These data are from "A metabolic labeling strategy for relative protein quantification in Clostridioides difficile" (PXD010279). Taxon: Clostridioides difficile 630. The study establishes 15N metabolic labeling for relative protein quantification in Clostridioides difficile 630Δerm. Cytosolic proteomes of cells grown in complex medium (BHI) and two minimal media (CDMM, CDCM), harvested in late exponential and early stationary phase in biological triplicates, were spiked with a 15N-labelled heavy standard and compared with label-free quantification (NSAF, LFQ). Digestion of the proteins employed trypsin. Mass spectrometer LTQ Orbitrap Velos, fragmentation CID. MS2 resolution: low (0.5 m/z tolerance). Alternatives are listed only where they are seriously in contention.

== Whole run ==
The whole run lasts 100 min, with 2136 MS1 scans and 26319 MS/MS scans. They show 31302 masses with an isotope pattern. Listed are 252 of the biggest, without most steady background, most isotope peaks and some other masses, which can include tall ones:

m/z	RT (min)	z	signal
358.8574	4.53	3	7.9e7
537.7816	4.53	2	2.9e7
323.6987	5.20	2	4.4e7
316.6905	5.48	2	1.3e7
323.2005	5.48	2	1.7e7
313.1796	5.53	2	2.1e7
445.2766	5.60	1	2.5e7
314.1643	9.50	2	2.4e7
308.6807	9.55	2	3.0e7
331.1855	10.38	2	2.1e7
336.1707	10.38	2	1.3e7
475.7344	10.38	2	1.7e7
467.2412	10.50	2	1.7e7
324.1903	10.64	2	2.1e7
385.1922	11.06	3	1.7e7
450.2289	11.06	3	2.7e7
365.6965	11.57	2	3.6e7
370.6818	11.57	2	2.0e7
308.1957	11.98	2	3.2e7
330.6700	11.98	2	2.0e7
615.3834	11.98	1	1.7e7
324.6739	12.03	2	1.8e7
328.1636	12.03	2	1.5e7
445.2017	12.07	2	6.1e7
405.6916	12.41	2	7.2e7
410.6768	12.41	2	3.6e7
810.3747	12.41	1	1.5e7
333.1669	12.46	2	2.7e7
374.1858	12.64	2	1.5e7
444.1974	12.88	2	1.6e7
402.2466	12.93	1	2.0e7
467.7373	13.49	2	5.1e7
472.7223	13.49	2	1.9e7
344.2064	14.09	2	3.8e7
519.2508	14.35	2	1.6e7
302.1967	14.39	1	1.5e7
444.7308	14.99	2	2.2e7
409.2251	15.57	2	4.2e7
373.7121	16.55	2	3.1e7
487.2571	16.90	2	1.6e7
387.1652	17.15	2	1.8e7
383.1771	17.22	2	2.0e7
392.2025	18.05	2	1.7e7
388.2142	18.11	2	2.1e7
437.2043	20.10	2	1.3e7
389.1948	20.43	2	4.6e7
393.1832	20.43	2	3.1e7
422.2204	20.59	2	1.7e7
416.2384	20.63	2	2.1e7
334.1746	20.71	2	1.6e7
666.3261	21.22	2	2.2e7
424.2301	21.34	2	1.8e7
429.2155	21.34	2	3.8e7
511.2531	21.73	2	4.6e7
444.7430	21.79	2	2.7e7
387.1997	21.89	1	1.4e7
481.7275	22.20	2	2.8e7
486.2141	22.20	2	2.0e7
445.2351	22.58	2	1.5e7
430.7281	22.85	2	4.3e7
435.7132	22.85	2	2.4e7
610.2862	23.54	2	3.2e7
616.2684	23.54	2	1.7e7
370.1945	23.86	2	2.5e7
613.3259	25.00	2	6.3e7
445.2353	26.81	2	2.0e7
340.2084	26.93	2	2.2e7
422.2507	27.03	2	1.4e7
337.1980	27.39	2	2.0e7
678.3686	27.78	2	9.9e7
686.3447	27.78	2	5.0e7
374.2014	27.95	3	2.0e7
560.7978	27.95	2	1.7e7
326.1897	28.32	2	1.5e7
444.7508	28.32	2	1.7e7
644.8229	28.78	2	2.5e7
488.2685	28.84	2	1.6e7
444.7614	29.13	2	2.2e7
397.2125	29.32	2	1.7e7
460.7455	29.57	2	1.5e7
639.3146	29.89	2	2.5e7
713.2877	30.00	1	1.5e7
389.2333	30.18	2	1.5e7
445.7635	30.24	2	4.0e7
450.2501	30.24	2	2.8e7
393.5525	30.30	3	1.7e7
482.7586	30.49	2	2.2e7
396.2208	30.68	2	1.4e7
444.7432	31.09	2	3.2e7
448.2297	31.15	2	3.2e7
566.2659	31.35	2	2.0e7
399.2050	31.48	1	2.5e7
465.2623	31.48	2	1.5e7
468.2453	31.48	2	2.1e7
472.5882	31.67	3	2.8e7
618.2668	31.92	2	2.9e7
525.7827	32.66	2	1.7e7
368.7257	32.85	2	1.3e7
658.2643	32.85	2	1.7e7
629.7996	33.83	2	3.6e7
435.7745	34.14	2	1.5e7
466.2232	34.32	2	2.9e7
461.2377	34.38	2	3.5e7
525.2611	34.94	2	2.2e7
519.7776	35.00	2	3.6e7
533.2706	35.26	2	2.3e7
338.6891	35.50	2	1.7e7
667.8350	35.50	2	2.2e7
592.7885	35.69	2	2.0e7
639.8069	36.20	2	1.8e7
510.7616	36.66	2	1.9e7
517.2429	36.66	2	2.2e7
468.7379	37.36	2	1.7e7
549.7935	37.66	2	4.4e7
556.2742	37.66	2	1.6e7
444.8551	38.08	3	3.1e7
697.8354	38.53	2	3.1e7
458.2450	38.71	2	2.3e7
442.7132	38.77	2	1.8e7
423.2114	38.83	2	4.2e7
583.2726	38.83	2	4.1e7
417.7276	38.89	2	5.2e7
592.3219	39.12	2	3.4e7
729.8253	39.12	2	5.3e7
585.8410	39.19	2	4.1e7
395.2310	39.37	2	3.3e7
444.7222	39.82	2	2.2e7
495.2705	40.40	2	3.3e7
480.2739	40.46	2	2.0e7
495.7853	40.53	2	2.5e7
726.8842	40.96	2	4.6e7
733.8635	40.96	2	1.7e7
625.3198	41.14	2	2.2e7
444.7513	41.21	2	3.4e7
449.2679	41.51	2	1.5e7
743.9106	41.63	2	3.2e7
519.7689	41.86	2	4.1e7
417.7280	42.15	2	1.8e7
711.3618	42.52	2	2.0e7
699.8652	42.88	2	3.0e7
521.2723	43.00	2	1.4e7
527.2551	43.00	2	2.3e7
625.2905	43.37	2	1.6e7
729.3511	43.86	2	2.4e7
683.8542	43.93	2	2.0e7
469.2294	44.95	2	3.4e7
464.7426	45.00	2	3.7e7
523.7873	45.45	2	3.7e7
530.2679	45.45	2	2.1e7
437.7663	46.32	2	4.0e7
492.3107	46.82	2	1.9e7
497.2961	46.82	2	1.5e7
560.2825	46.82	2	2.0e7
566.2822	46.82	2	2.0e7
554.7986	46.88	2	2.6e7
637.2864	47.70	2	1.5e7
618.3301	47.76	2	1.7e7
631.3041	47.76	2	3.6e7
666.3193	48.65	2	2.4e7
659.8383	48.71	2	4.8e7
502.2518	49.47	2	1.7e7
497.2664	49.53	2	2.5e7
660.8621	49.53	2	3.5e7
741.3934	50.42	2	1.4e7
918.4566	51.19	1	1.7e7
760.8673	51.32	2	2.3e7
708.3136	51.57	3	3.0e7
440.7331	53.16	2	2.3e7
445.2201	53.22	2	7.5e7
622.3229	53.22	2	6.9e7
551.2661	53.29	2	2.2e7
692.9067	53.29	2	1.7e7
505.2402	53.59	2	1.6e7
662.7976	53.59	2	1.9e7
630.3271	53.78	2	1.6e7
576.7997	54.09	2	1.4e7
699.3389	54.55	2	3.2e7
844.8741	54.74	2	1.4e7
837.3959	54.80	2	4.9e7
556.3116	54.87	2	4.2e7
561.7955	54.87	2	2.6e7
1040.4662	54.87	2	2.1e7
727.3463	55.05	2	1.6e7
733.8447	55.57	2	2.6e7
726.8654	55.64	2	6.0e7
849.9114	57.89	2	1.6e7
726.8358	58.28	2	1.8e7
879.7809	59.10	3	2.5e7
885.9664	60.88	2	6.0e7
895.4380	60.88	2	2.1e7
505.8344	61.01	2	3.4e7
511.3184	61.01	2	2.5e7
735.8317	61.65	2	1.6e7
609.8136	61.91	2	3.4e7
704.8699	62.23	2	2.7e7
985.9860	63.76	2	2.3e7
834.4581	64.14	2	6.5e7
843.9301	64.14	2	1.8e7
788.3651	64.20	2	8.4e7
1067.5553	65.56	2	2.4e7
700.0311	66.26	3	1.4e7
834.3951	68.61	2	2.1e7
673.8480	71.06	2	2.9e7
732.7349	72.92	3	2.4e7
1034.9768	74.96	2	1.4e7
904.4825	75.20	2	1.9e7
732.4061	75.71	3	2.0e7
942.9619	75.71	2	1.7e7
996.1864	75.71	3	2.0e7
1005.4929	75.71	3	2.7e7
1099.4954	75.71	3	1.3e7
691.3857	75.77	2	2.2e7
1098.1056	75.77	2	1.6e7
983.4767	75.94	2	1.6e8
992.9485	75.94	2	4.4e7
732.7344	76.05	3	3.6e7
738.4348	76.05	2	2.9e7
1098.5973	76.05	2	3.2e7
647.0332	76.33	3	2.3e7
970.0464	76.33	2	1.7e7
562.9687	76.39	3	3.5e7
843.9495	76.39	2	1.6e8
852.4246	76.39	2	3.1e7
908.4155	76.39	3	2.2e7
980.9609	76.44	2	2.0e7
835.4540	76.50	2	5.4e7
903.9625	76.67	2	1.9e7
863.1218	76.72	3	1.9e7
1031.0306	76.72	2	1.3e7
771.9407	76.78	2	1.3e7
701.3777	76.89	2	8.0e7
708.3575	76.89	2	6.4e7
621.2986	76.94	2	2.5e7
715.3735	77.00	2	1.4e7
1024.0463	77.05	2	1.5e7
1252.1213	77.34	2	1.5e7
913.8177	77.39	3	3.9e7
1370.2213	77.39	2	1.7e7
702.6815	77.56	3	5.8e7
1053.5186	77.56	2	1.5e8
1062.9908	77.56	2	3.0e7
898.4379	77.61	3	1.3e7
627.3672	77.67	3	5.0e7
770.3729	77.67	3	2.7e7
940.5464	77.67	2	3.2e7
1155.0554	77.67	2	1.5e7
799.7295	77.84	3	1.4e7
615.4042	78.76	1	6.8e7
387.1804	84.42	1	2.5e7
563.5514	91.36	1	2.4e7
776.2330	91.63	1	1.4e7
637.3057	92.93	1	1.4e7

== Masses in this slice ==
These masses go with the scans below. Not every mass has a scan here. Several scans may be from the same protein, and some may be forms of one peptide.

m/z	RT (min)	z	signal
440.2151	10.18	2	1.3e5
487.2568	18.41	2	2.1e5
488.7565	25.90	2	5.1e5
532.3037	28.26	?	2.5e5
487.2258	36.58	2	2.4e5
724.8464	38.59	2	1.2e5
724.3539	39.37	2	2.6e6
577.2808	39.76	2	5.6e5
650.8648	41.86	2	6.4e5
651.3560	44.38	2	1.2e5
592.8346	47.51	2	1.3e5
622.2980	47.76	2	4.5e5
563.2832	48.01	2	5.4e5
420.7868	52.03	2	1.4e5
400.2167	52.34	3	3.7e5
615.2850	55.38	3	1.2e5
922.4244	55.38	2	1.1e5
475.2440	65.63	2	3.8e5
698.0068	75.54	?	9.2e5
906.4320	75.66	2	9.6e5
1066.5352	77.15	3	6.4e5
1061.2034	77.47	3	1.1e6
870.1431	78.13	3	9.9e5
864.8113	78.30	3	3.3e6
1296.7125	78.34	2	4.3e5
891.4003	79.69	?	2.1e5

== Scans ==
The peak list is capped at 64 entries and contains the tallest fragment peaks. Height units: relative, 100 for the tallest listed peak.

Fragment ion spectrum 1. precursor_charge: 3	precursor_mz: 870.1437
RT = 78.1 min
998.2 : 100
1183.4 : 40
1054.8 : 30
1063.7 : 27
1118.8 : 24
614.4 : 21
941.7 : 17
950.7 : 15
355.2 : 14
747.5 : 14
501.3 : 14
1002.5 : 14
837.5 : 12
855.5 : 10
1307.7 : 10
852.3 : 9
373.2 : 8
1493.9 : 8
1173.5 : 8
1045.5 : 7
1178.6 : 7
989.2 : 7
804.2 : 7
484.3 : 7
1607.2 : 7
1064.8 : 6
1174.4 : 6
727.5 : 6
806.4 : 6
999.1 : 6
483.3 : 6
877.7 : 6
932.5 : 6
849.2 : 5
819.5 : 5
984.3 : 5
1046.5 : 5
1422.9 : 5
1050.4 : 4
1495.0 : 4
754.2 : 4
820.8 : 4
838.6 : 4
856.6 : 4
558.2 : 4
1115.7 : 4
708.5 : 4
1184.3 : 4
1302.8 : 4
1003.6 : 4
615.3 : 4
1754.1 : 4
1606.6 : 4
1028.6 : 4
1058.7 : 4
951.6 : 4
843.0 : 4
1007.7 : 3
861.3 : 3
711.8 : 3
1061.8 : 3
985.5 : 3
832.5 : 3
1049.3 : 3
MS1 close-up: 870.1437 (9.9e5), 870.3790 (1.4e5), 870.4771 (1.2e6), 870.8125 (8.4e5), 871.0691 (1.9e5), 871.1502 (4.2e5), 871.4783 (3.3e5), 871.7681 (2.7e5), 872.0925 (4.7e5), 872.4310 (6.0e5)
Peak assignments: 373.2 y3 +EPK, 501.3 y4 +Q, 614.4 y5 +L, 727.5 y6 +I, 855.5 y7 +Q, 1002.5 y8 +M(ox), 1115.7 y9 +L, 1007.7 y17(2+), 708.5 b7, 837.5 b8 +E, 950.7 b9 +L, 1063.7 b10 +L, 1178.6 b11 +D, 1307.7 b12 +E, 1422.9 b13 +D, 711.8 b13(2+), 1493.9 b14 +A, 747.5 b14(2+), 804.2 b15(2+) +L, 941.7 b17(2+) +M(ox)Q, 998.2 b18(2+) +I, 1054.8 b19(2+) +L, 1118.8 b20(2+) +Q, 1183.4 b21(2+) +E, 355.2 y3-H2O, 483.3 y4-H2O, 484.3 y4-NH3, 819.5 b8-H2O, 615.3 y5 iso1, 838.6 b8 iso1, 856.6 y7 iso1, 951.6 b9 iso1, 1003.6 y8 iso1, 1064.8 b10 iso1, 1495.0 b14 iso1
Assignment: IPVLATLELLDEDALM(ox)QILQEPK
Estimated confidence: confident, 99%

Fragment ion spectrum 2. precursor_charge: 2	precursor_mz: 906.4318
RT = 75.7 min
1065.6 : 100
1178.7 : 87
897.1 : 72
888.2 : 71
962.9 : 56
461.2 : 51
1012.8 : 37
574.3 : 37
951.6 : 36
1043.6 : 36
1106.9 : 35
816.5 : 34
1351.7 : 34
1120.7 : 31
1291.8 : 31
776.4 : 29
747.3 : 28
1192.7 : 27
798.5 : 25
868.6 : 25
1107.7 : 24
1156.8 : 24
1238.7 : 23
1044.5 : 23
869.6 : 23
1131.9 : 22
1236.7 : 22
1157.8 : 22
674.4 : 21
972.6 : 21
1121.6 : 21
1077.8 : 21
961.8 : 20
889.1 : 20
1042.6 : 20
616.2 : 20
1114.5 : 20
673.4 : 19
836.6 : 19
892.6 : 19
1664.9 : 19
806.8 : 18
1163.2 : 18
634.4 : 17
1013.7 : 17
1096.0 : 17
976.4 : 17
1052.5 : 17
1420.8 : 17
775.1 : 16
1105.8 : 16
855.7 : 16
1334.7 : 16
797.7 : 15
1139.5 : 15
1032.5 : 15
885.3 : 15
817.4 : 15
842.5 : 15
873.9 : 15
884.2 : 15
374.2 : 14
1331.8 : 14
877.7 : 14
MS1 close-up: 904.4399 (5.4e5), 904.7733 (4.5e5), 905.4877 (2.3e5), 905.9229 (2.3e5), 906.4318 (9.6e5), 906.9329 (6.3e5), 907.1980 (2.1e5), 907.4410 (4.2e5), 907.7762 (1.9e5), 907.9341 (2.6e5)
Peak assignments: 461.2 y4, 574.3 y5 +I, 673.4 y6 +V, 836.6 y7 +Y, 951.6 y8 +D, 1065.6 y9 +N, 1178.7 y10 +L, 1291.8 y11 +I, 1420.8 y12 +E, 776.4 y13(2+) +M, 634.4 b5, 747.3 b6 +L, 976.4 b8 +ND, 1139.5 b9 +Y, 1238.7 b10 +V, 1351.7 b11 +I, 374.2 b3-H2O, 616.2 b5-H2O, 1334.7 b11-NH3, 897.1 precursor-H2O(2+)
Assignment: EMMEILNDYVIGQEK
Estimated confidence: confident, 99%

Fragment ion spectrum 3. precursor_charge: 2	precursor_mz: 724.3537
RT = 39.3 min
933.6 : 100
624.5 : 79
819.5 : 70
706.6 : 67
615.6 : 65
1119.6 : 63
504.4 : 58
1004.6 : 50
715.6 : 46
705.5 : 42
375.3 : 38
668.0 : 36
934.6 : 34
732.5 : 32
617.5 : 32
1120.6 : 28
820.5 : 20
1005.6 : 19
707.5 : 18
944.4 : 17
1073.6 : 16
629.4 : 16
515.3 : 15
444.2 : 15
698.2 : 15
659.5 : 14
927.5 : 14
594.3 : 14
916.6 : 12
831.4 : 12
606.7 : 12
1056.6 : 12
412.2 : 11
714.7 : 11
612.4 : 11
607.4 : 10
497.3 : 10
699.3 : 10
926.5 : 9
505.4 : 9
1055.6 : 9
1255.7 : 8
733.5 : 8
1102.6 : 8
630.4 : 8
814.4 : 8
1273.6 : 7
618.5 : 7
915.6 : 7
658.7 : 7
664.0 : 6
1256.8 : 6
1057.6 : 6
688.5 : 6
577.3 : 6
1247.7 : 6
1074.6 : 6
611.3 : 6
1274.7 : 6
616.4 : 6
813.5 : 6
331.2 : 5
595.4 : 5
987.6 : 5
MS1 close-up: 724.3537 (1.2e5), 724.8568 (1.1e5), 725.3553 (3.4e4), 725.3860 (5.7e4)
Peak assignments: 375.3 y3 +SIR, 504.4 y4 +E, 617.5 y5 +I, 732.5 y6 +D, 819.5 y7 +S, 933.6 y8 +N, 1004.6 y9 +A, 1119.6 y10 +D, 1247.7 y11 +Q, 624.5 y11(2+), 668.0 y12(2+) +S, 444.2 b4, 515.3 b5 +A, 629.4 b6 +N, 831.4 b8 +SD, 944.4 b9 +I, 1073.6 b10 +E, 1273.6 b12 +SI, 915.6 y8-H2O, 987.6 y9-NH3, 1102.6 y10-NH3, 497.3 b5-H2O, 611.3 b6-H2O, 612.4 b6-NH3, 813.5 b8-H2O, 814.4 b8-NH3, 926.5 b9-H2O, 927.5 b9-NH3, 1055.6 b10-H2O, 1056.6 b10-NH3, 1255.7 b12-H2O, 688.5 a7, 916.6 y8-NH3 or a9, 715.6 precursor-H2O(2+), 505.4 y4 iso1, 618.5 y5 iso1, 630.4 b6 iso1, 733.5 y6 iso1, 820.5 y7 iso1, 934.6 y8 iso1, 1005.6 y9 iso1, 1057.6 b10-NH3 iso1, 1074.6 b10 iso1, 1120.6 y10 iso1, 1274.7 b12 iso1
Assignment: LSQDANSDIESIR
Estimated confidence: confident, 99%

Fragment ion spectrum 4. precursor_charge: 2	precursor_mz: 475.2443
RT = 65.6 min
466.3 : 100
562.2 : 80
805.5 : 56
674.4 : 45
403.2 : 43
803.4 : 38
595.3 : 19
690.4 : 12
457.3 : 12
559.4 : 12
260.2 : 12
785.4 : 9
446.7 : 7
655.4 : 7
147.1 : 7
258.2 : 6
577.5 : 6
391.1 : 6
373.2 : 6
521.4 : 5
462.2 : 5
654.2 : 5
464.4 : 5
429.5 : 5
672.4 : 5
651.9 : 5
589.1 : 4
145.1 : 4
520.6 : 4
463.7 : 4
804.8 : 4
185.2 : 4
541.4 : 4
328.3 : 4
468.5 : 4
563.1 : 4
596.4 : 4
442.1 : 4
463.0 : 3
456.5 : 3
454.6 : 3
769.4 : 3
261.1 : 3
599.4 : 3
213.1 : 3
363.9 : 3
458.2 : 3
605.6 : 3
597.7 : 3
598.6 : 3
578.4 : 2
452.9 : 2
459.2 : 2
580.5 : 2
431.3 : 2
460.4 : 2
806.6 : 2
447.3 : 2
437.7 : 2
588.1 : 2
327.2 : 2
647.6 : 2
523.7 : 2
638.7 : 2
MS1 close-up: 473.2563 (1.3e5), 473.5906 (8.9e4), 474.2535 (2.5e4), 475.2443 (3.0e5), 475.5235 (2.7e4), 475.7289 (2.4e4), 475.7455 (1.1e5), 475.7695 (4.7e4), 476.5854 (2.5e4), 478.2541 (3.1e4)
Peak assignments: 147.1 y1 +K, 260.2 y2 +L, 559.4 y4 +WL, 674.4 y5 +D, 805.5 y6 +M, 403.2 y6(2+), 145.1 b2 +GS, 391.1 b4 +MD, 690.4 b6 +WL, 803.4 b7 +L, 258.2 b3-H2O, 373.2 b4-H2O, 672.4 b6-H2O, 785.4 b7-H2O, 466.3 precursor-H2O(2+), 806.6 y6 iso1
Assignment: GSMDWLLK
Estimated confidence: confident, 99%

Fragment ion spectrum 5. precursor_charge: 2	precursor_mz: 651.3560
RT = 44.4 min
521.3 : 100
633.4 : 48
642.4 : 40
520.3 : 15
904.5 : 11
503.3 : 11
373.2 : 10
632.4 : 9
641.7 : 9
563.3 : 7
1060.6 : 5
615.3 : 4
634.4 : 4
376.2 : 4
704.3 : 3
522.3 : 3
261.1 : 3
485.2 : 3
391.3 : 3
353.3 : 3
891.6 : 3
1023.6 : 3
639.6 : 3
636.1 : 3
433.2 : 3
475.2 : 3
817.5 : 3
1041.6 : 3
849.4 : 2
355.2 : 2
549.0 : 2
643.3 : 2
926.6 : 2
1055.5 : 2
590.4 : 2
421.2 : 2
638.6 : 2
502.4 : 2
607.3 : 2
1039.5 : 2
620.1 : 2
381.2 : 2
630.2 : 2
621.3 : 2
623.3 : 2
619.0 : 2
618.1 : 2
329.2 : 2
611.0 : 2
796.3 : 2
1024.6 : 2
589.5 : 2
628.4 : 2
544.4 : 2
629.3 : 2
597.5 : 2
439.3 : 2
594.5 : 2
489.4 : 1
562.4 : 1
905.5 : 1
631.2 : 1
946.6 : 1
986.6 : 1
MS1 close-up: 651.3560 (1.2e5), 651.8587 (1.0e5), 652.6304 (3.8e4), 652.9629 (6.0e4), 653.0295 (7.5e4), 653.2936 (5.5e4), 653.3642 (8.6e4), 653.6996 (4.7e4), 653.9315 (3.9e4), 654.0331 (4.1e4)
Peak assignments: 261.1 y2 +NK, 376.2 y3 +N(deam), 590.4 y5 +TI, 704.3 y6 +N, 817.5 y7 +L, 904.5 y8 +S, 502.4 y9(2+) +V, 1060.6 y10 +G, 485.2 b5, 926.6 b9, 1041.6 b10 +N(deam), 381.2 b4-NH3, 1023.6 b10-H2O, 642.4 precursor-H2O(2+), 905.5 y8 iso1
Assignment: QIGVSLNTIN(deam)NK
Estimated confidence: confident, 98%

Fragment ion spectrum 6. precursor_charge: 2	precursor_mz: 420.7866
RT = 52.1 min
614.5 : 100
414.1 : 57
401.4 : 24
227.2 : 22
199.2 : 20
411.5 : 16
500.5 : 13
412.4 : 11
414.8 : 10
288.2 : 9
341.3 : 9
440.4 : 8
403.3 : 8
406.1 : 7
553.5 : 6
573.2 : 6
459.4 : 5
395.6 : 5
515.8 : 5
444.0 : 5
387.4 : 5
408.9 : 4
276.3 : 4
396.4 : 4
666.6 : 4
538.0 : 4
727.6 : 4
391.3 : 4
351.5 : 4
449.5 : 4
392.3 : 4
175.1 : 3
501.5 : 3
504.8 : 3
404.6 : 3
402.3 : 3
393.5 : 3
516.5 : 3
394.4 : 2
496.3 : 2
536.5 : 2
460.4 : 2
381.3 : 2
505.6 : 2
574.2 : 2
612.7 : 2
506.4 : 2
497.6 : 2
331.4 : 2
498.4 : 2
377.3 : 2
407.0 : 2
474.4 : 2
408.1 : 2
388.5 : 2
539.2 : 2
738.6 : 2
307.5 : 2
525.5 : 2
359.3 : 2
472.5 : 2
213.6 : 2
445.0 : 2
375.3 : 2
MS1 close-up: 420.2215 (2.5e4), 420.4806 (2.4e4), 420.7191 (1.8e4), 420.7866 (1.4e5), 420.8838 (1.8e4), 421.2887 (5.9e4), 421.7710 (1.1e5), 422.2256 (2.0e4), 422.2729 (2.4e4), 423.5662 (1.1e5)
Peak assignments: 175.1 y1 +R, 288.2 y2 +I, 401.4 y3 +L, 500.5 y4 +V, 614.5 y5 +N, 727.6 y6 +L, 227.2 b2 +LL, 341.3 b3 +N, 440.4 b4 +V, 553.5 b5 +L, 666.6 b6 +I, 536.5 b5-NH3, 199.2 a2, 402.3 y3 iso1, 501.5 y4 iso1
Assignment: LLNVLIR
Estimated confidence: confident, 98%

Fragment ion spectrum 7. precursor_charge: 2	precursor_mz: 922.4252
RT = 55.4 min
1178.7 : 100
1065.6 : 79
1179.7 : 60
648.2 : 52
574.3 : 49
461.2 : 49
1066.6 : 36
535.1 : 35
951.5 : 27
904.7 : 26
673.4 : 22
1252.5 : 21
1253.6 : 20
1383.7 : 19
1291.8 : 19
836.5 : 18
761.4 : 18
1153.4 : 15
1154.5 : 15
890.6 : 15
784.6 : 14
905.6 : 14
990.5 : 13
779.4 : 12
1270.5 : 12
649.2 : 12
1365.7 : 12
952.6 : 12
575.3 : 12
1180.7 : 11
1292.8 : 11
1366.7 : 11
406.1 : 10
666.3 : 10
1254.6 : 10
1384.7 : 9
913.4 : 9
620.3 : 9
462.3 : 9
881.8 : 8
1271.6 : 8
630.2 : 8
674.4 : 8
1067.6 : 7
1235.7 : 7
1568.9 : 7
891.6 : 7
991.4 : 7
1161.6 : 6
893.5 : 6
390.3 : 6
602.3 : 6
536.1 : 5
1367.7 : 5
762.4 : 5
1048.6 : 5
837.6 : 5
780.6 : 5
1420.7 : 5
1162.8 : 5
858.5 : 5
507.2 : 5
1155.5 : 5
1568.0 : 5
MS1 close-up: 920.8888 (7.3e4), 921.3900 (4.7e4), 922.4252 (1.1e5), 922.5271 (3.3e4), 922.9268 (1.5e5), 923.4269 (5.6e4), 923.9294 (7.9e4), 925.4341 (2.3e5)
Compared with scan 2, this peptide measures about 31.99 Da heavier. The peaks in common include scan 2's y5, y6, y7, y8, y9, y10, y11 and y12. Moved by the same mass: scan 2's b5 to 666.3, b6 to 779.4, b10 to 1270.5, b11 to 1383.7.
Peak assignments: 461.2 y4, 574.3 y5 +I, 673.4 y6 +V, 836.5 y7 +Y, 951.5 y8 +D, 1065.6 y9 +N, 1178.7 y10 +L, 1291.8 y11 +I, 1420.7 y12 +E, 784.6 y13(2+) +M(ox), 666.3 b5, 779.4 b6 +L, 893.5 b7 +N, 1270.5 b10 +DYV, 1383.7 b11 +I, 1568.9 b13 +GQ, 1048.6 y9-NH3, 1161.6 y10-NH3, 406.1 b3-H2O, 535.1 b4-H2O, 648.2 b5-H2O, 761.4 b6-H2O, 990.5 b8-H2O, 1252.5 b10-H2O, 1365.7 b11-H2O, 913.4 precursor-H2O(2+), 462.3 y4 iso1, 575.3 y5 iso1, 649.2 b5-H2O iso1, 674.4 y6 iso1, 762.4 b6-H2O iso1, 837.6 y7 iso1, 952.6 y8 iso1, 1066.6 y9 iso1, 1162.8 y10-NH3 iso1, 1179.7 y10 iso1, 1271.6 b10 iso1, 1292.8 y11 iso1, 1366.7 b11-H2O iso1, 1384.7 b11 iso1
Assignment: EM(ox)M(ox)EILNDYVIGQEK
Estimated confidence: confident, 99%

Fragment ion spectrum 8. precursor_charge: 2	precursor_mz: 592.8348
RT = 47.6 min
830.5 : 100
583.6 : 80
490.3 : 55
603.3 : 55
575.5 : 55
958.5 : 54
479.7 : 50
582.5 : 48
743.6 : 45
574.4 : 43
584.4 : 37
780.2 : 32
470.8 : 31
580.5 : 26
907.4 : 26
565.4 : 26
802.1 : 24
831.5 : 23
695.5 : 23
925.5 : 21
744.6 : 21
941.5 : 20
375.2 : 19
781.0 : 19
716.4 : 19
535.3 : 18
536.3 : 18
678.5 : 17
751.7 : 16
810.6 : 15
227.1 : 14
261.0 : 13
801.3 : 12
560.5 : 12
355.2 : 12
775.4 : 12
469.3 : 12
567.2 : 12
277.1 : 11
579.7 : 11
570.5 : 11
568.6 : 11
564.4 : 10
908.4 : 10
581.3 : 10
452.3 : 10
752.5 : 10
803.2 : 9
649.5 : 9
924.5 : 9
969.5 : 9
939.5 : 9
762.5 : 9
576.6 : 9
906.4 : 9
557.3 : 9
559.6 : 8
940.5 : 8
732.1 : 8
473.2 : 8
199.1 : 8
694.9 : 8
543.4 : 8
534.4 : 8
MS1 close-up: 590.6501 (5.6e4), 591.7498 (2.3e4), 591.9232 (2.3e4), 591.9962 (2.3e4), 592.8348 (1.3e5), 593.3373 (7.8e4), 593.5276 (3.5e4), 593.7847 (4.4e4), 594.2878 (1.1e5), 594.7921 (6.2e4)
Peak assignments: 375.2 y3 +NNK, 490.3 y4 +D, 603.3 y5 +L, 716.4 y6 +L, 830.5 y7 +N, 958.5 y8 +Q, 479.7 y8(2+), 227.1 b2 +IL, 355.2 b3 +Q, 469.3 b4 +N, 582.5 b5 +L, 695.5 b6 +L, 810.6 b7 +D, 924.5 b8 +N, 473.2 y4-NH3, 941.5 y8-NH3, 452.3 b4-NH3, 564.4 b5-H2O, 565.4 b5-NH3, 678.5 b6-NH3, 583.6 precursor-H2O(2+), 831.5 y7 iso1
Assignment: ILQNLLDNNK
Estimated confidence: confident, 99%

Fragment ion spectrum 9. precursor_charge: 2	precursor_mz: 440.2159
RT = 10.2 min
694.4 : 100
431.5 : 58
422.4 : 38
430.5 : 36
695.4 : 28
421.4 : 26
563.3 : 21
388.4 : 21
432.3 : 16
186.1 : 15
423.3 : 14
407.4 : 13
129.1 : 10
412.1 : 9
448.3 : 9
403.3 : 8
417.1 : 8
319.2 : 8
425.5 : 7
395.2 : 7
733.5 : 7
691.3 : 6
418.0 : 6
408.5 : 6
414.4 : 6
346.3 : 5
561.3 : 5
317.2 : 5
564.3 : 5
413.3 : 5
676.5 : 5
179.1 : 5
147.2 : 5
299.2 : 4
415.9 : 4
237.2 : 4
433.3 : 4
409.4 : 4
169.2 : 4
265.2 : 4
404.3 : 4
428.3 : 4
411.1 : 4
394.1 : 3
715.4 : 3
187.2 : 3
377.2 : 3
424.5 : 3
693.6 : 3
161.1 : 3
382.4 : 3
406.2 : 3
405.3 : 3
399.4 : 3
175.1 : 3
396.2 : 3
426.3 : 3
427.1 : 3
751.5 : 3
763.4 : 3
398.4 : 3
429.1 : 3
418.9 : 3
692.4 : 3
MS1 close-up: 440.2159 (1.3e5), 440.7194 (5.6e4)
Peak assignments: 147.2 y1 +K, 319.2 y3 +AT, 448.3 y4 +E, 563.3 y5 +D, 694.4 y6 +M, 412.1 y7(2+) +K, 186.1 b2 +GK, 317.2 b3 +M, 561.3 b5 +DE, 733.5 b7 +AT, 129.1 y1-H2O, 676.5 y6-H2O, 169.2 b2-NH3, 299.2 b3-H2O, 715.4 b7-H2O, 431.5 precursor-H2O(2+), 564.3 y5 iso1, 695.4 y6 iso1
Assignment: GKMDEATK
Estimated confidence: confident, 99%

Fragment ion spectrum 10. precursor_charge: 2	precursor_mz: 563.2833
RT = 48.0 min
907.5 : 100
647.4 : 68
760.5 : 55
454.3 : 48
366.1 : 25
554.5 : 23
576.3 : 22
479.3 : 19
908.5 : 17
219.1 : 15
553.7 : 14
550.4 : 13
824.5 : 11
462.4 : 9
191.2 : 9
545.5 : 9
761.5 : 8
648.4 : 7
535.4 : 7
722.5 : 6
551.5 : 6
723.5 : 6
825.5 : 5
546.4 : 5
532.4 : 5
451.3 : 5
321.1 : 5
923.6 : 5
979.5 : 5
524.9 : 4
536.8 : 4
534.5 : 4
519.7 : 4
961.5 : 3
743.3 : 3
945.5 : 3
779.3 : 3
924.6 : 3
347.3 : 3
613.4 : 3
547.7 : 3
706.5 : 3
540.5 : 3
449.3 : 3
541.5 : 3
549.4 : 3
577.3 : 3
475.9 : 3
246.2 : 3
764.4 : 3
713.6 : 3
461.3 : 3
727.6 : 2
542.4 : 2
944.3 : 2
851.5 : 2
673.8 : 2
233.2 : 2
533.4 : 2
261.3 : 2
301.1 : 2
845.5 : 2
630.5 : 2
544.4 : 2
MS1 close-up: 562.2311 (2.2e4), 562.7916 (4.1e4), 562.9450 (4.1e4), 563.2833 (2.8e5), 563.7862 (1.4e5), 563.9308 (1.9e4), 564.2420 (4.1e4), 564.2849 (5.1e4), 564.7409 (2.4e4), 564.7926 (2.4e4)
Peak assignments: 347.3 y3 +SIK, 462.4 y4 +D, 576.3 y5 +N, 647.4 y6 +A, 760.5 y7 +L, 907.5 y8 +F, 454.3 y8(2+), 219.1 b2 +SM, 366.1 b3 +F, 479.3 b4 +L, 550.4 b5 +A, 779.3 b7 +ND, 979.5 b9 +SI, 461.3 b4-H2O, 532.4 b5-H2O, 961.5 b9-H2O, 191.2 a2, 451.3 a4, 554.5 precursor-H2O(2+), 533.4 b5-H2O iso1, 551.5 b5 iso1, 577.3 y5 iso1, 648.4 y6 iso1, 908.5 y8 iso1
Assignment: SMFLANDSIK
Estimated confidence: confident, 99%

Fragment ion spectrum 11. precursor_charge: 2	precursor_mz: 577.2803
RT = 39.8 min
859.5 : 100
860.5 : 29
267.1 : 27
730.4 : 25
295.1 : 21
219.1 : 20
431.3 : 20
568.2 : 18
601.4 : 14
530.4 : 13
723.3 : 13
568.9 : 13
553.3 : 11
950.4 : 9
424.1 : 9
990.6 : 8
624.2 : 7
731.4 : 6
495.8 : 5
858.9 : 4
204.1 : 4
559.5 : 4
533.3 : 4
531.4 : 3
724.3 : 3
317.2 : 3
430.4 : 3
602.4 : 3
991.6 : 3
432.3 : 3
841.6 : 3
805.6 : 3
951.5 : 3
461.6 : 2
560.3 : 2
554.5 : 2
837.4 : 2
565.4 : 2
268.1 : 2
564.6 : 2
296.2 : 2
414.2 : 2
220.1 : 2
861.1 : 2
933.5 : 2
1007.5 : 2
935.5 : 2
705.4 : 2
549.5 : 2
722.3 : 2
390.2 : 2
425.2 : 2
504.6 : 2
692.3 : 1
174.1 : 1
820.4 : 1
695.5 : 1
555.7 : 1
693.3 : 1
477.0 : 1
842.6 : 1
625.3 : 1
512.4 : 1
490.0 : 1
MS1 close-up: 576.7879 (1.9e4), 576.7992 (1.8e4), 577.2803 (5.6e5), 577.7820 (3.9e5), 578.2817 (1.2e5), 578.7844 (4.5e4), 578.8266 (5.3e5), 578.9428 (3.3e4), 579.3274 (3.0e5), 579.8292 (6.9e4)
Peak assignments: 204.1 y2 +GK, 317.2 y3 +I, 431.3 y4 +N, 530.4 y5 +V, 601.4 y6 +A, 730.4 y7 +E, 859.5 y8 +E, 430.4 y8(2+), 990.6 y9 +M, 495.8 y9(2+), 295.1 b2 +YM, 424.1 b3 +E, 553.3 b4 +E, 624.2 b5 +A, 723.3 b6 +V, 837.4 b7 +N, 950.4 b8 +I, 414.2 y4-NH3, 841.6 y8-H2O, 267.1 a2, 568.2 precursor-H2O(2+), 425.2 b3 iso1, 432.3 y4 iso1, 531.4 y5 iso1, 554.5 b4 iso1, 602.4 y6 iso1, 625.3 b5 iso1, 724.3 b6 iso1, 731.4 y7 iso1, 842.6 y8-H2O iso1, 860.5 y8 iso1, 951.5 b8 iso1, 991.6 y9 iso1
Assignment: YMEEAVNIGK
Estimated confidence: confident, 99%

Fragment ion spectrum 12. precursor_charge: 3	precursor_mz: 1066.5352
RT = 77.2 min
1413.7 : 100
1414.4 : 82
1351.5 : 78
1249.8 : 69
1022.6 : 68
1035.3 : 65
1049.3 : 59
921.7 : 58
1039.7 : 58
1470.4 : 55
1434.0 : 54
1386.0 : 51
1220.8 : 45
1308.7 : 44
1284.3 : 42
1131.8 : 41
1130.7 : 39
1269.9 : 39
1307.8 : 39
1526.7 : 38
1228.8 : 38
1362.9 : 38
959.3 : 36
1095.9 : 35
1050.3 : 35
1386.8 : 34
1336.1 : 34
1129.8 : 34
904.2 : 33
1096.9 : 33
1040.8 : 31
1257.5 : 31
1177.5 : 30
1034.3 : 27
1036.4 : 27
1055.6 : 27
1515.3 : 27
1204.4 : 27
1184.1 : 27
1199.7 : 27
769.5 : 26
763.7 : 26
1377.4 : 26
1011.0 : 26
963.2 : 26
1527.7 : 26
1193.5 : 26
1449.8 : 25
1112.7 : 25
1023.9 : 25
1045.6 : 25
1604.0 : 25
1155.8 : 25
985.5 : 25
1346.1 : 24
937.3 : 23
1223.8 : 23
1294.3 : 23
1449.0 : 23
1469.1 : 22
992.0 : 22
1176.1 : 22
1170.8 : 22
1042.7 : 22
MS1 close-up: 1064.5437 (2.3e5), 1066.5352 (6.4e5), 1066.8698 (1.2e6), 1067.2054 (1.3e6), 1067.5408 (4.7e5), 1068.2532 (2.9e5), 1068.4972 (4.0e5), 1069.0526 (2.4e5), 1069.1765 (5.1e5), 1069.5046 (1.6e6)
Peak assignments: 1129.8 y10, 1386.0 y26(2+), 904.2 b18(2+), 985.5 b19(2+) +Y, 1035.3 b20(2+) +V, 1526.7 b29(2+), 1055.6 y9-NH3, 1112.7 y10-NH3, 1449.0 y13 or b14
Assignment: TLNVPFAM(ox)ADATSLTEAGYVGEDVENILLK
Estimated confidence: tentative, 60%

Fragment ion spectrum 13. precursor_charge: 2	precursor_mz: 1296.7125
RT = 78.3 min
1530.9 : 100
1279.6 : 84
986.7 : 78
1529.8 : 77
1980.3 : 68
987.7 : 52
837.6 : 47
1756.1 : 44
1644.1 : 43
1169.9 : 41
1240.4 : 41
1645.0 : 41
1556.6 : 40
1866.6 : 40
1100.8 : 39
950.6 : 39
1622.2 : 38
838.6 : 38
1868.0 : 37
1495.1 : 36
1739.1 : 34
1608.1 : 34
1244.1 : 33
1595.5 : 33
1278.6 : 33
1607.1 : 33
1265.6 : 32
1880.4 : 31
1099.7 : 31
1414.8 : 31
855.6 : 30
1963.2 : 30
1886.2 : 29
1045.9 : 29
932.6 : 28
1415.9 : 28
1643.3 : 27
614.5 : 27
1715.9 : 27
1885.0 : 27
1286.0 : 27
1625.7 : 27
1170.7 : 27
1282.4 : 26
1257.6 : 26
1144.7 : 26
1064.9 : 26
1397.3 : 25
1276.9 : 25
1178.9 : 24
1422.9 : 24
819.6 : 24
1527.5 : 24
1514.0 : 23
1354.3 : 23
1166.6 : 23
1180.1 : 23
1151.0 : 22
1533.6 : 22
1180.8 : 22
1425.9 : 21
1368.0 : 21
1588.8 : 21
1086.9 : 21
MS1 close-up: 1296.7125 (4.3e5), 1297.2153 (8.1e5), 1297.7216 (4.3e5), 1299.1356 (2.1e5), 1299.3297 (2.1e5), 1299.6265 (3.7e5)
Compared with scan 1, the neutral mass is about 16.00 Da lighter. Shared peaks include that scan's b8, b9, b11, b13, y5 and y7. Shifted by that mass: that scan's y8 to 986.7, y9 to 1099.7.
Peak assignments: 614.5 y5, 855.6 y7 +QI, 986.7 y8 +M, 1099.7 y9 +L, 1170.7 y10 +A, 1414.8 y12 +ED, 1529.8 y13 +D, 1756.1 y15 +LL, 1885.0 y16 +E, 1240.4 y22(2+), 837.6 b8, 950.6 b9 +L, 1178.9 b11 +LD, 1422.9 b13 +ED, 1607.1 b15 +AL, 819.6 b8-H2O, 932.6 b9-H2O, 987.7 y8 iso1, 1415.9 y12 iso1, 1608.1 b15 iso1, 1886.2 y16 iso1
Assignment: IPVLATLELLDEDALMQILQEPK
Estimated confidence: confident, 99%

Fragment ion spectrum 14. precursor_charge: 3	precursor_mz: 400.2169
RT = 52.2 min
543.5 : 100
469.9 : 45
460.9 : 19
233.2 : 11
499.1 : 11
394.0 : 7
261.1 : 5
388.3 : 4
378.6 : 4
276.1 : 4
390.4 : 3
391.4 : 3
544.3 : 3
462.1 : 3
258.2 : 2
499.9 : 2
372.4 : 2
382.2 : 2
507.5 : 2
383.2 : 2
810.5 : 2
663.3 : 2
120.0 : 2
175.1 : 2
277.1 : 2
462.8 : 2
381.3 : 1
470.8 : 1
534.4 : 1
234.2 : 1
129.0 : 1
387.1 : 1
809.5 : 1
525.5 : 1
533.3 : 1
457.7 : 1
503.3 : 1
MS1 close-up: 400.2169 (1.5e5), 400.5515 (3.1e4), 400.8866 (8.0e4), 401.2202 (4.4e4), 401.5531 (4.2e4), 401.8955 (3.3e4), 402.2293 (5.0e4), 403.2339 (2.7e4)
Peak assignments: 276.1 y2 +EK, 469.9 y7(2+), 543.5 y8(2+) +F, 261.1 b2 +LF, 390.4 b3 +E, 388.3 y3-NH3, 460.9 y7-H2O(2+), 233.2 a2 or y5(3+)
Assignment: LFELYKEEK
Estimated confidence: confident, 99%

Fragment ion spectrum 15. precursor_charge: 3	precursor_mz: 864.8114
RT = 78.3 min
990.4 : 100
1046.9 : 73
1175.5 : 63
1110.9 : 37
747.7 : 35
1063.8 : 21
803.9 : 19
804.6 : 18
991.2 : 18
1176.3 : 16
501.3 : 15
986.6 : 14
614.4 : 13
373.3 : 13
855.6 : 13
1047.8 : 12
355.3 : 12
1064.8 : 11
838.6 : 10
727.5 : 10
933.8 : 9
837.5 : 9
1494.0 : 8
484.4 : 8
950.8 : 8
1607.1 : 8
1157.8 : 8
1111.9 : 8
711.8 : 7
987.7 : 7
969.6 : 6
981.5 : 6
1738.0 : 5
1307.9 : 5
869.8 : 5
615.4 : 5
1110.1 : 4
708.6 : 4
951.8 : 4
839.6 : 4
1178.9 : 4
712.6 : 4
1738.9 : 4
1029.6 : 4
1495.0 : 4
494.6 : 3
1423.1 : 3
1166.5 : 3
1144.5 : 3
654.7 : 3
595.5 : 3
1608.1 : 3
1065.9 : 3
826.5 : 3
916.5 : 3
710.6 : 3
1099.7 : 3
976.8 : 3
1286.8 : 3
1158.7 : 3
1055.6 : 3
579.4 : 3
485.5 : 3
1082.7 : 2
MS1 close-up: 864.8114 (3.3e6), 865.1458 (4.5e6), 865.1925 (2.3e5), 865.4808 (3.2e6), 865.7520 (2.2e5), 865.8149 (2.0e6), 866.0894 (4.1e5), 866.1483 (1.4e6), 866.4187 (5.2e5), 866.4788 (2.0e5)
The same neutral mass as scan 13, in a different charge state and at about the same time. Shared peaks include that scan's b8, b9, b11, b15, y5, y7, y8 and y9.
Peak assignments: 373.3 y3 +EPK, 501.3 y4 +Q, 614.4 y5 +L, 727.5 y6 +I, 855.6 y7 +Q, 986.6 y8 +M, 1099.7 y9 +L, 595.5 b6, 708.6 b7 +L, 837.5 b8 +E, 950.8 b9 +L, 1063.8 b10 +L, 1178.9 b11 +D, 1307.9 b12 +E, 654.7 b12(2+), 1494.0 b14 +DA, 747.7 b14(2+), 1607.1 b15 +L, 803.9 b15(2+), 1738.0 b16 +M, 933.8 b17(2+) +Q, 990.4 b18(2+) +I, 1046.9 b19(2+) +L, 1110.9 b20(2+) +Q, 1175.5 b21(2+) +E, 355.3 y3-H2O, 484.4 y4-NH3, 710.6 y6-NH3, 838.6 y7-NH3, 969.6 y8-NH3, 1082.7 y9-NH3, 485.5 y4-NH3 iso1, 615.4 y5 iso1, 839.6 y7-NH3 iso1, 951.8 b9 iso1, 987.7 y8 iso1, 1064.8 b10 iso1, 1495.0 b14 iso1, 1608.1 b15 iso1
Assignment: IPVLATLELLDEDALMQILQEPK
Estimated confidence: confident, 99%

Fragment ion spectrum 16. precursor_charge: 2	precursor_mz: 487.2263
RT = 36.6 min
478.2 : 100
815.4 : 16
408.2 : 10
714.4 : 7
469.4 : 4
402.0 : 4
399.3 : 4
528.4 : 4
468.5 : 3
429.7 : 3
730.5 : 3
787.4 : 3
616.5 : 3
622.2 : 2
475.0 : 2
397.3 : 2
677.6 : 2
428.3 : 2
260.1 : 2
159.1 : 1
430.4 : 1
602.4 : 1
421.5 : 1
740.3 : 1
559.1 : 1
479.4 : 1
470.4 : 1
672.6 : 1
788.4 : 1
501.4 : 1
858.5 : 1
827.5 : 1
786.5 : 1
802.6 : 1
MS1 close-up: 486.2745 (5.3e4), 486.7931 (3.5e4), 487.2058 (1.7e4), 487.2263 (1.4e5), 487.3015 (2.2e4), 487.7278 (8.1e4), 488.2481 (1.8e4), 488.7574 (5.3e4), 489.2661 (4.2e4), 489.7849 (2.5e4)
Peak assignments: 528.4 y4, 714.4 y5 +W, 815.4 y6 +T, 408.2 y6(2+), 399.3 y6-H2O(2+), 478.2 precursor-H2O(2+)
Assignment: SATWMYSK
Estimated confidence: confident, 99%

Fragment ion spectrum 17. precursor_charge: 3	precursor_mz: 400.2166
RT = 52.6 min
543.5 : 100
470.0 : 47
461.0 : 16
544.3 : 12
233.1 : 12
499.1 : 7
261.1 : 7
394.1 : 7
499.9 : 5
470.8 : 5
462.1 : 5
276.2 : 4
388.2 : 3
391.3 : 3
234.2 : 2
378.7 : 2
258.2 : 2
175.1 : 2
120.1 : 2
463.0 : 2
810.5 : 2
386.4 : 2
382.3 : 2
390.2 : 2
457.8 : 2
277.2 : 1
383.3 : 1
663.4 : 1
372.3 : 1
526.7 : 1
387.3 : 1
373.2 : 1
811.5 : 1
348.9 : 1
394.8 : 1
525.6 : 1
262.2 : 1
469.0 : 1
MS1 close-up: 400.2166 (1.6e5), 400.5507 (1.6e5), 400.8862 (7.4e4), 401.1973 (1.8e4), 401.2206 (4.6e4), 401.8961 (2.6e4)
The same precursor as scan 14 and at about the same time. Shared peaks include scan 14's b2, y2, y7(2+) and y8(2+).
Peak assignments: 276.2 y2 +EK, 470.0 y7(2+), 543.5 y8(2+) +F, 261.1 b2 +LF, 388.2 y3-NH3, 461.0 y7-H2O(2+), 233.1 a2 or y5(3+)
Assignment: LFELYKEEK
Estimated confidence: confident, 99%

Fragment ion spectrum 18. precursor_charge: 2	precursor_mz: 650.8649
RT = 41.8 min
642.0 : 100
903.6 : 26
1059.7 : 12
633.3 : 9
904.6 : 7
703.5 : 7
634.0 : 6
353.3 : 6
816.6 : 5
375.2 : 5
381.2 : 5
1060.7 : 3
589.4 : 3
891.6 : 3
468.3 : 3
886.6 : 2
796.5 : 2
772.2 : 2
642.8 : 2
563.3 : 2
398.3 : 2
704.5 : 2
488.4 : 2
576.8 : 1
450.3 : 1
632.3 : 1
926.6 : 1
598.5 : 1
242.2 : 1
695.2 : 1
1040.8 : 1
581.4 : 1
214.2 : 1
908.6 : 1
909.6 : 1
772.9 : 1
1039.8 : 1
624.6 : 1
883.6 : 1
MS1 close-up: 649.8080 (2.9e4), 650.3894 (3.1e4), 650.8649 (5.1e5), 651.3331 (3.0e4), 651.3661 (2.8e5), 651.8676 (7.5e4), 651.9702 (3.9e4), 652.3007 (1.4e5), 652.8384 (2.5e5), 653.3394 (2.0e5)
Peak assignments: 375.2 y3 +NNK, 488.4 y4 +I, 589.4 y5 +T, 703.5 y6 +N, 816.6 y7 +L, 903.6 y8 +S, 1059.7 y10 +GV, 598.5 b6, 926.6 b9 +NTI, 886.6 y8-NH3, 381.2 b4-NH3, 468.3 b5-NH3, 796.5 b8-NH3, 642.0 precursor-H2O(2+), 704.5 y6 iso1, 904.6 y8 iso1, 1060.7 y10 iso1
Assignment: QIGVSLNTINNK
Estimated confidence: confident, 99%

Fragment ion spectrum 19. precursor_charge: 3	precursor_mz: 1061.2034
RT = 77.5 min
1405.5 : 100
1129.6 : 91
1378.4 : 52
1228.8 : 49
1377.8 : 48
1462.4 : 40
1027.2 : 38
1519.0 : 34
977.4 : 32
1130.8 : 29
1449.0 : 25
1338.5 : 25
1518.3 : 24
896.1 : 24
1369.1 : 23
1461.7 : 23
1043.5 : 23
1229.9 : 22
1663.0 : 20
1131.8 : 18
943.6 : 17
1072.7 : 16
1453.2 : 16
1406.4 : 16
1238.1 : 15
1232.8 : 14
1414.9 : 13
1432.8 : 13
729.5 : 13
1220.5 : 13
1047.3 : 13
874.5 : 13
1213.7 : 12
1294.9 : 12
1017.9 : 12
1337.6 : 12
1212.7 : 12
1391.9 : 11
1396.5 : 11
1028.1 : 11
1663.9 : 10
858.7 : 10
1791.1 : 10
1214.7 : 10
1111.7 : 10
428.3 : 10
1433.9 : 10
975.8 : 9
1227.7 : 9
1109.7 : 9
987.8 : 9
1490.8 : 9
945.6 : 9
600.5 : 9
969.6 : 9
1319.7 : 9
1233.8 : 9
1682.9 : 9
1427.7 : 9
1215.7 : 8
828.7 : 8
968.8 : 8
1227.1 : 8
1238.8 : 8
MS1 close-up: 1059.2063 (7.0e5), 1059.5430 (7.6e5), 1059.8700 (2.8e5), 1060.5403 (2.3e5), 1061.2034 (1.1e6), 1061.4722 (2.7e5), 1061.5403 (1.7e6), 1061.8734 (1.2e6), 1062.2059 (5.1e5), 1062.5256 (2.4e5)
Peak assignments: 600.5 y5, 729.5 y6 +E, 828.7 y7 +V, 943.6 y8 +D, 1072.7 y9 +E, 1129.6 y10 +G, 1228.8 y11 +V, 1391.9 y12 +Y, 1449.0 y13 +G, 975.8 y18(2+), 1220.5 y23(2+), 1377.8 y26(2+) +PFA, 1427.7 y27(2+) +V, 428.3 b4, 874.5 b8, 945.6 b9 +A, 1232.8 b12 +DAT, 1319.7 b13 +S, 1432.8 b14 +L, 1663.0 b16 +TE, 1791.1 b18 +AG, 896.1 b18(2+), 977.4 b19(2+) +Y, 1027.2 b20(2+) +V, 1227.1 b24(2+), 1405.5 b27(2+) +ENI, 1461.7 b28(2+) +L, 1518.3 b29(2+) +L, 1043.5 b10-NH3, 1414.9 b14-H2O, 858.7 b17-H2O(2+), 968.8 b19-H2O(2+), 1396.5 b27-H2O(2+), 1130.8 y10 iso1, 1229.9 y11 iso1, 1233.8 b12 iso1, 1433.9 b14 iso1, 1663.9 b16 iso1
Assignment: TLNVPFAMADATSLTEAGYVGEDVENILLK
Estimated confidence: confident, 99%

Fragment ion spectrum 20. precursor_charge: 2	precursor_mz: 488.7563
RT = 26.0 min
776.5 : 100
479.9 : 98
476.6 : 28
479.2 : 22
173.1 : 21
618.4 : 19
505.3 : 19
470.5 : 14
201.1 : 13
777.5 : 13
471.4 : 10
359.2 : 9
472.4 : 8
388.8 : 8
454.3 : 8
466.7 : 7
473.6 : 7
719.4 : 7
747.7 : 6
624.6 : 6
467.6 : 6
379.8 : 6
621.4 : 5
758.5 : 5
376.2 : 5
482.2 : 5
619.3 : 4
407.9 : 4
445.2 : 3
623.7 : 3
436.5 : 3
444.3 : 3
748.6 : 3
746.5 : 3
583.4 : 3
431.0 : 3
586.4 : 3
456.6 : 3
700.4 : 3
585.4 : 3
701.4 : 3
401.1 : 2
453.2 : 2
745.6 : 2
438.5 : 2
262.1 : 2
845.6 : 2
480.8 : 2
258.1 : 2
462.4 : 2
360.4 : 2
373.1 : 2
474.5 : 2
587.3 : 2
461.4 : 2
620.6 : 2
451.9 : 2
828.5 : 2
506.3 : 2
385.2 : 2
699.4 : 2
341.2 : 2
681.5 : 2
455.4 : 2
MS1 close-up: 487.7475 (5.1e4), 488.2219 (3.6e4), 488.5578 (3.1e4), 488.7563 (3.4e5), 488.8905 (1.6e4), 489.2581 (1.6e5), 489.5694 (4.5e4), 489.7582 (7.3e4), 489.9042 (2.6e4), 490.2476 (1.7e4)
Peak assignments: 262.1 y2 +SR, 376.2 y3 +N, 505.3 y4 +E, 618.4 y5 +L, 719.4 y6 +T, 776.5 y7 +G, 201.1 b2 +SI, 258.1 b3 +G, 472.4 b5 +TL, 758.5 y7-H2O, 341.2 b4-H2O, 454.3 b5-H2O, 583.4 b6-H2O, 173.1 a2, 444.3 a5, 359.2 b4 or y3-NH3, 479.9 precursor-H2O(2+), 455.4 b5-H2O iso1, 506.3 y4 iso1, 619.3 y5 iso1, 777.5 y7 iso1
Assignment: SIGTLENSR
Estimated confidence: confident, 99%

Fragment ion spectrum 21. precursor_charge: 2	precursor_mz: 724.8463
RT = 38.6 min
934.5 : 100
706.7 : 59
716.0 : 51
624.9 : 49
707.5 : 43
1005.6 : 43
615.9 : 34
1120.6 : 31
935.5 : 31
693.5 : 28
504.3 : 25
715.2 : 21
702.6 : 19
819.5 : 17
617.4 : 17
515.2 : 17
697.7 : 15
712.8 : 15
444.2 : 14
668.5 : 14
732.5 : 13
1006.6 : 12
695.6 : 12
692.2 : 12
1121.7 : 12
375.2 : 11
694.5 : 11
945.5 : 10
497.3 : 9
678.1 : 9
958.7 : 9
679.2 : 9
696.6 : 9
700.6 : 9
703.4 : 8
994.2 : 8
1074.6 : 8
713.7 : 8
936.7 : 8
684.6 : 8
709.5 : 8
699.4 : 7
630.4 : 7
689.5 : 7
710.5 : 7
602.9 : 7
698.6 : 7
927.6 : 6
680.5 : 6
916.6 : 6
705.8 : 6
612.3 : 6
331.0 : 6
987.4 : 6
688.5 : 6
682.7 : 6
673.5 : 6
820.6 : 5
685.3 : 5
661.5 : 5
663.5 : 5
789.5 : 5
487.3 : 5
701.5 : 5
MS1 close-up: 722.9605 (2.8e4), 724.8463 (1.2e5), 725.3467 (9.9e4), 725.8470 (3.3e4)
Compared with scan 3, the neutral mass is about 0.99 Da heavier. Shared peaks include that scan's b5, y3, y4, y5, y6, y7, y11(2+) and y12(2+).
Peak assignments: 375.2 y3 +SIR, 504.3 y4 +E, 617.4 y5 +I, 732.5 y6 +D, 819.5 y7 +S, 934.5 y8 +N(deam), 1005.6 y9 +A, 1120.6 y10 +D, 624.9 y11(2+) +Q, 668.5 y12(2+) +S, 444.2 b4, 515.2 b5 +A, 630.4 b6 +N(deam), 945.5 b9 +SDI, 1074.6 b10 +E, 916.6 y8-H2O, 497.3 b5-H2O, 612.3 b6-H2O, 699.4 b7-H2O, 927.6 b9-H2O, 716.0 precursor-H2O(2+), 820.6 y7 iso1, 935.5 y8 iso1, 1006.6 y9 iso1, 1121.7 y10 iso1
Assignment: LSQDAN(deam)SDIESIR
Estimated confidence: confident, 99%

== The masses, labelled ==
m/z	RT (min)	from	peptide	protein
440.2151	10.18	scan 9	GKMDEATK	hbd
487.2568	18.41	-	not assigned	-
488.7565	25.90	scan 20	SIGTLENSR	mcsB
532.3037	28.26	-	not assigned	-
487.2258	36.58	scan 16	SATWMYSK	DUF6398 domain-containing protein (Q185D3)
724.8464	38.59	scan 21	LSQDAN(deam)SDIESIR	DUF6398 domain-containing protein (Q185D3)
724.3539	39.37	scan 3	LSQDANSDIESIR	DUF6398 domain-containing protein (Q185D3)
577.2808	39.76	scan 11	YMEEAVNIGK	DUF6398 domain-containing protein (Q185D3)
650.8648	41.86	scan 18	QIGVSLNTINNK	DUF6398 domain-containing protein (Q185D3)
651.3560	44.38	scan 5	QIGVSLNTIN(deam)NK	DUF6398 domain-containing protein (Q185D3)
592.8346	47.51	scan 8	ILQNLLDNNK	DUF6398 domain-containing protein (Q185D3)
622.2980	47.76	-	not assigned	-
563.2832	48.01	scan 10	SMFLANDSIK	DUF6398 domain-containing protein (Q185D3)
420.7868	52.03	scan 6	LLNVLIR	DUF6398 domain-containing protein (Q185D3)
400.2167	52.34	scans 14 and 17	LFELYKEEK	DUF6398 domain-containing protein (Q185D3)
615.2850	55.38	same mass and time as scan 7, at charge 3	EM(ox)M(ox)EILNDYVIGQEK	clpX
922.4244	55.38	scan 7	EM(ox)M(ox)EILNDYVIGQEK	clpX
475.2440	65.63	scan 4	GSMDWLLK	DUF6398 domain-containing protein (Q185D3)
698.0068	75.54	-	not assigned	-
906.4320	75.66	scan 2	EMMEILNDYVIGQEK	clpX
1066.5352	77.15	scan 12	TLNVPFAM(ox)ADATSLTEAGYVGEDVENILLK (uncertain)	clpX, if the peptide is right
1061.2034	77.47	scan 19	TLNVPFAMADATSLTEAGYVGEDVENILLK	clpX
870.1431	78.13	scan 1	IPVLATLELLDEDALM(ox)QILQEPK	clpX
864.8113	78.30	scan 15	IPVLATLELLDEDALMQILQEPK	clpX
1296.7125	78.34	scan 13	IPVLATLELLDEDALMQILQEPK	clpX
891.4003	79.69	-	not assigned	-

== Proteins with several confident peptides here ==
- Scans 1, 2, 7, 13, 15 and 19: 3 peptides of ATP-dependent Clp protease ATP-binding subunit ClpX (clpX, Q180E8). These scans cover residues 65-79, 132-161 and 303-325 of its 416 residues. Scan 12 may belong here too.
- Scans 3, 4, 5, 6, 8, 10, 11, 14, 16, 17, 18 and 21: 9 peptides of DUF6398 domain-containing protein (CD630_22580, Q185D3). These scans cover residues 31-40, 82-93, 147-169, 232-238, 248-264, 273-282 and 331-338 of its 344 residues.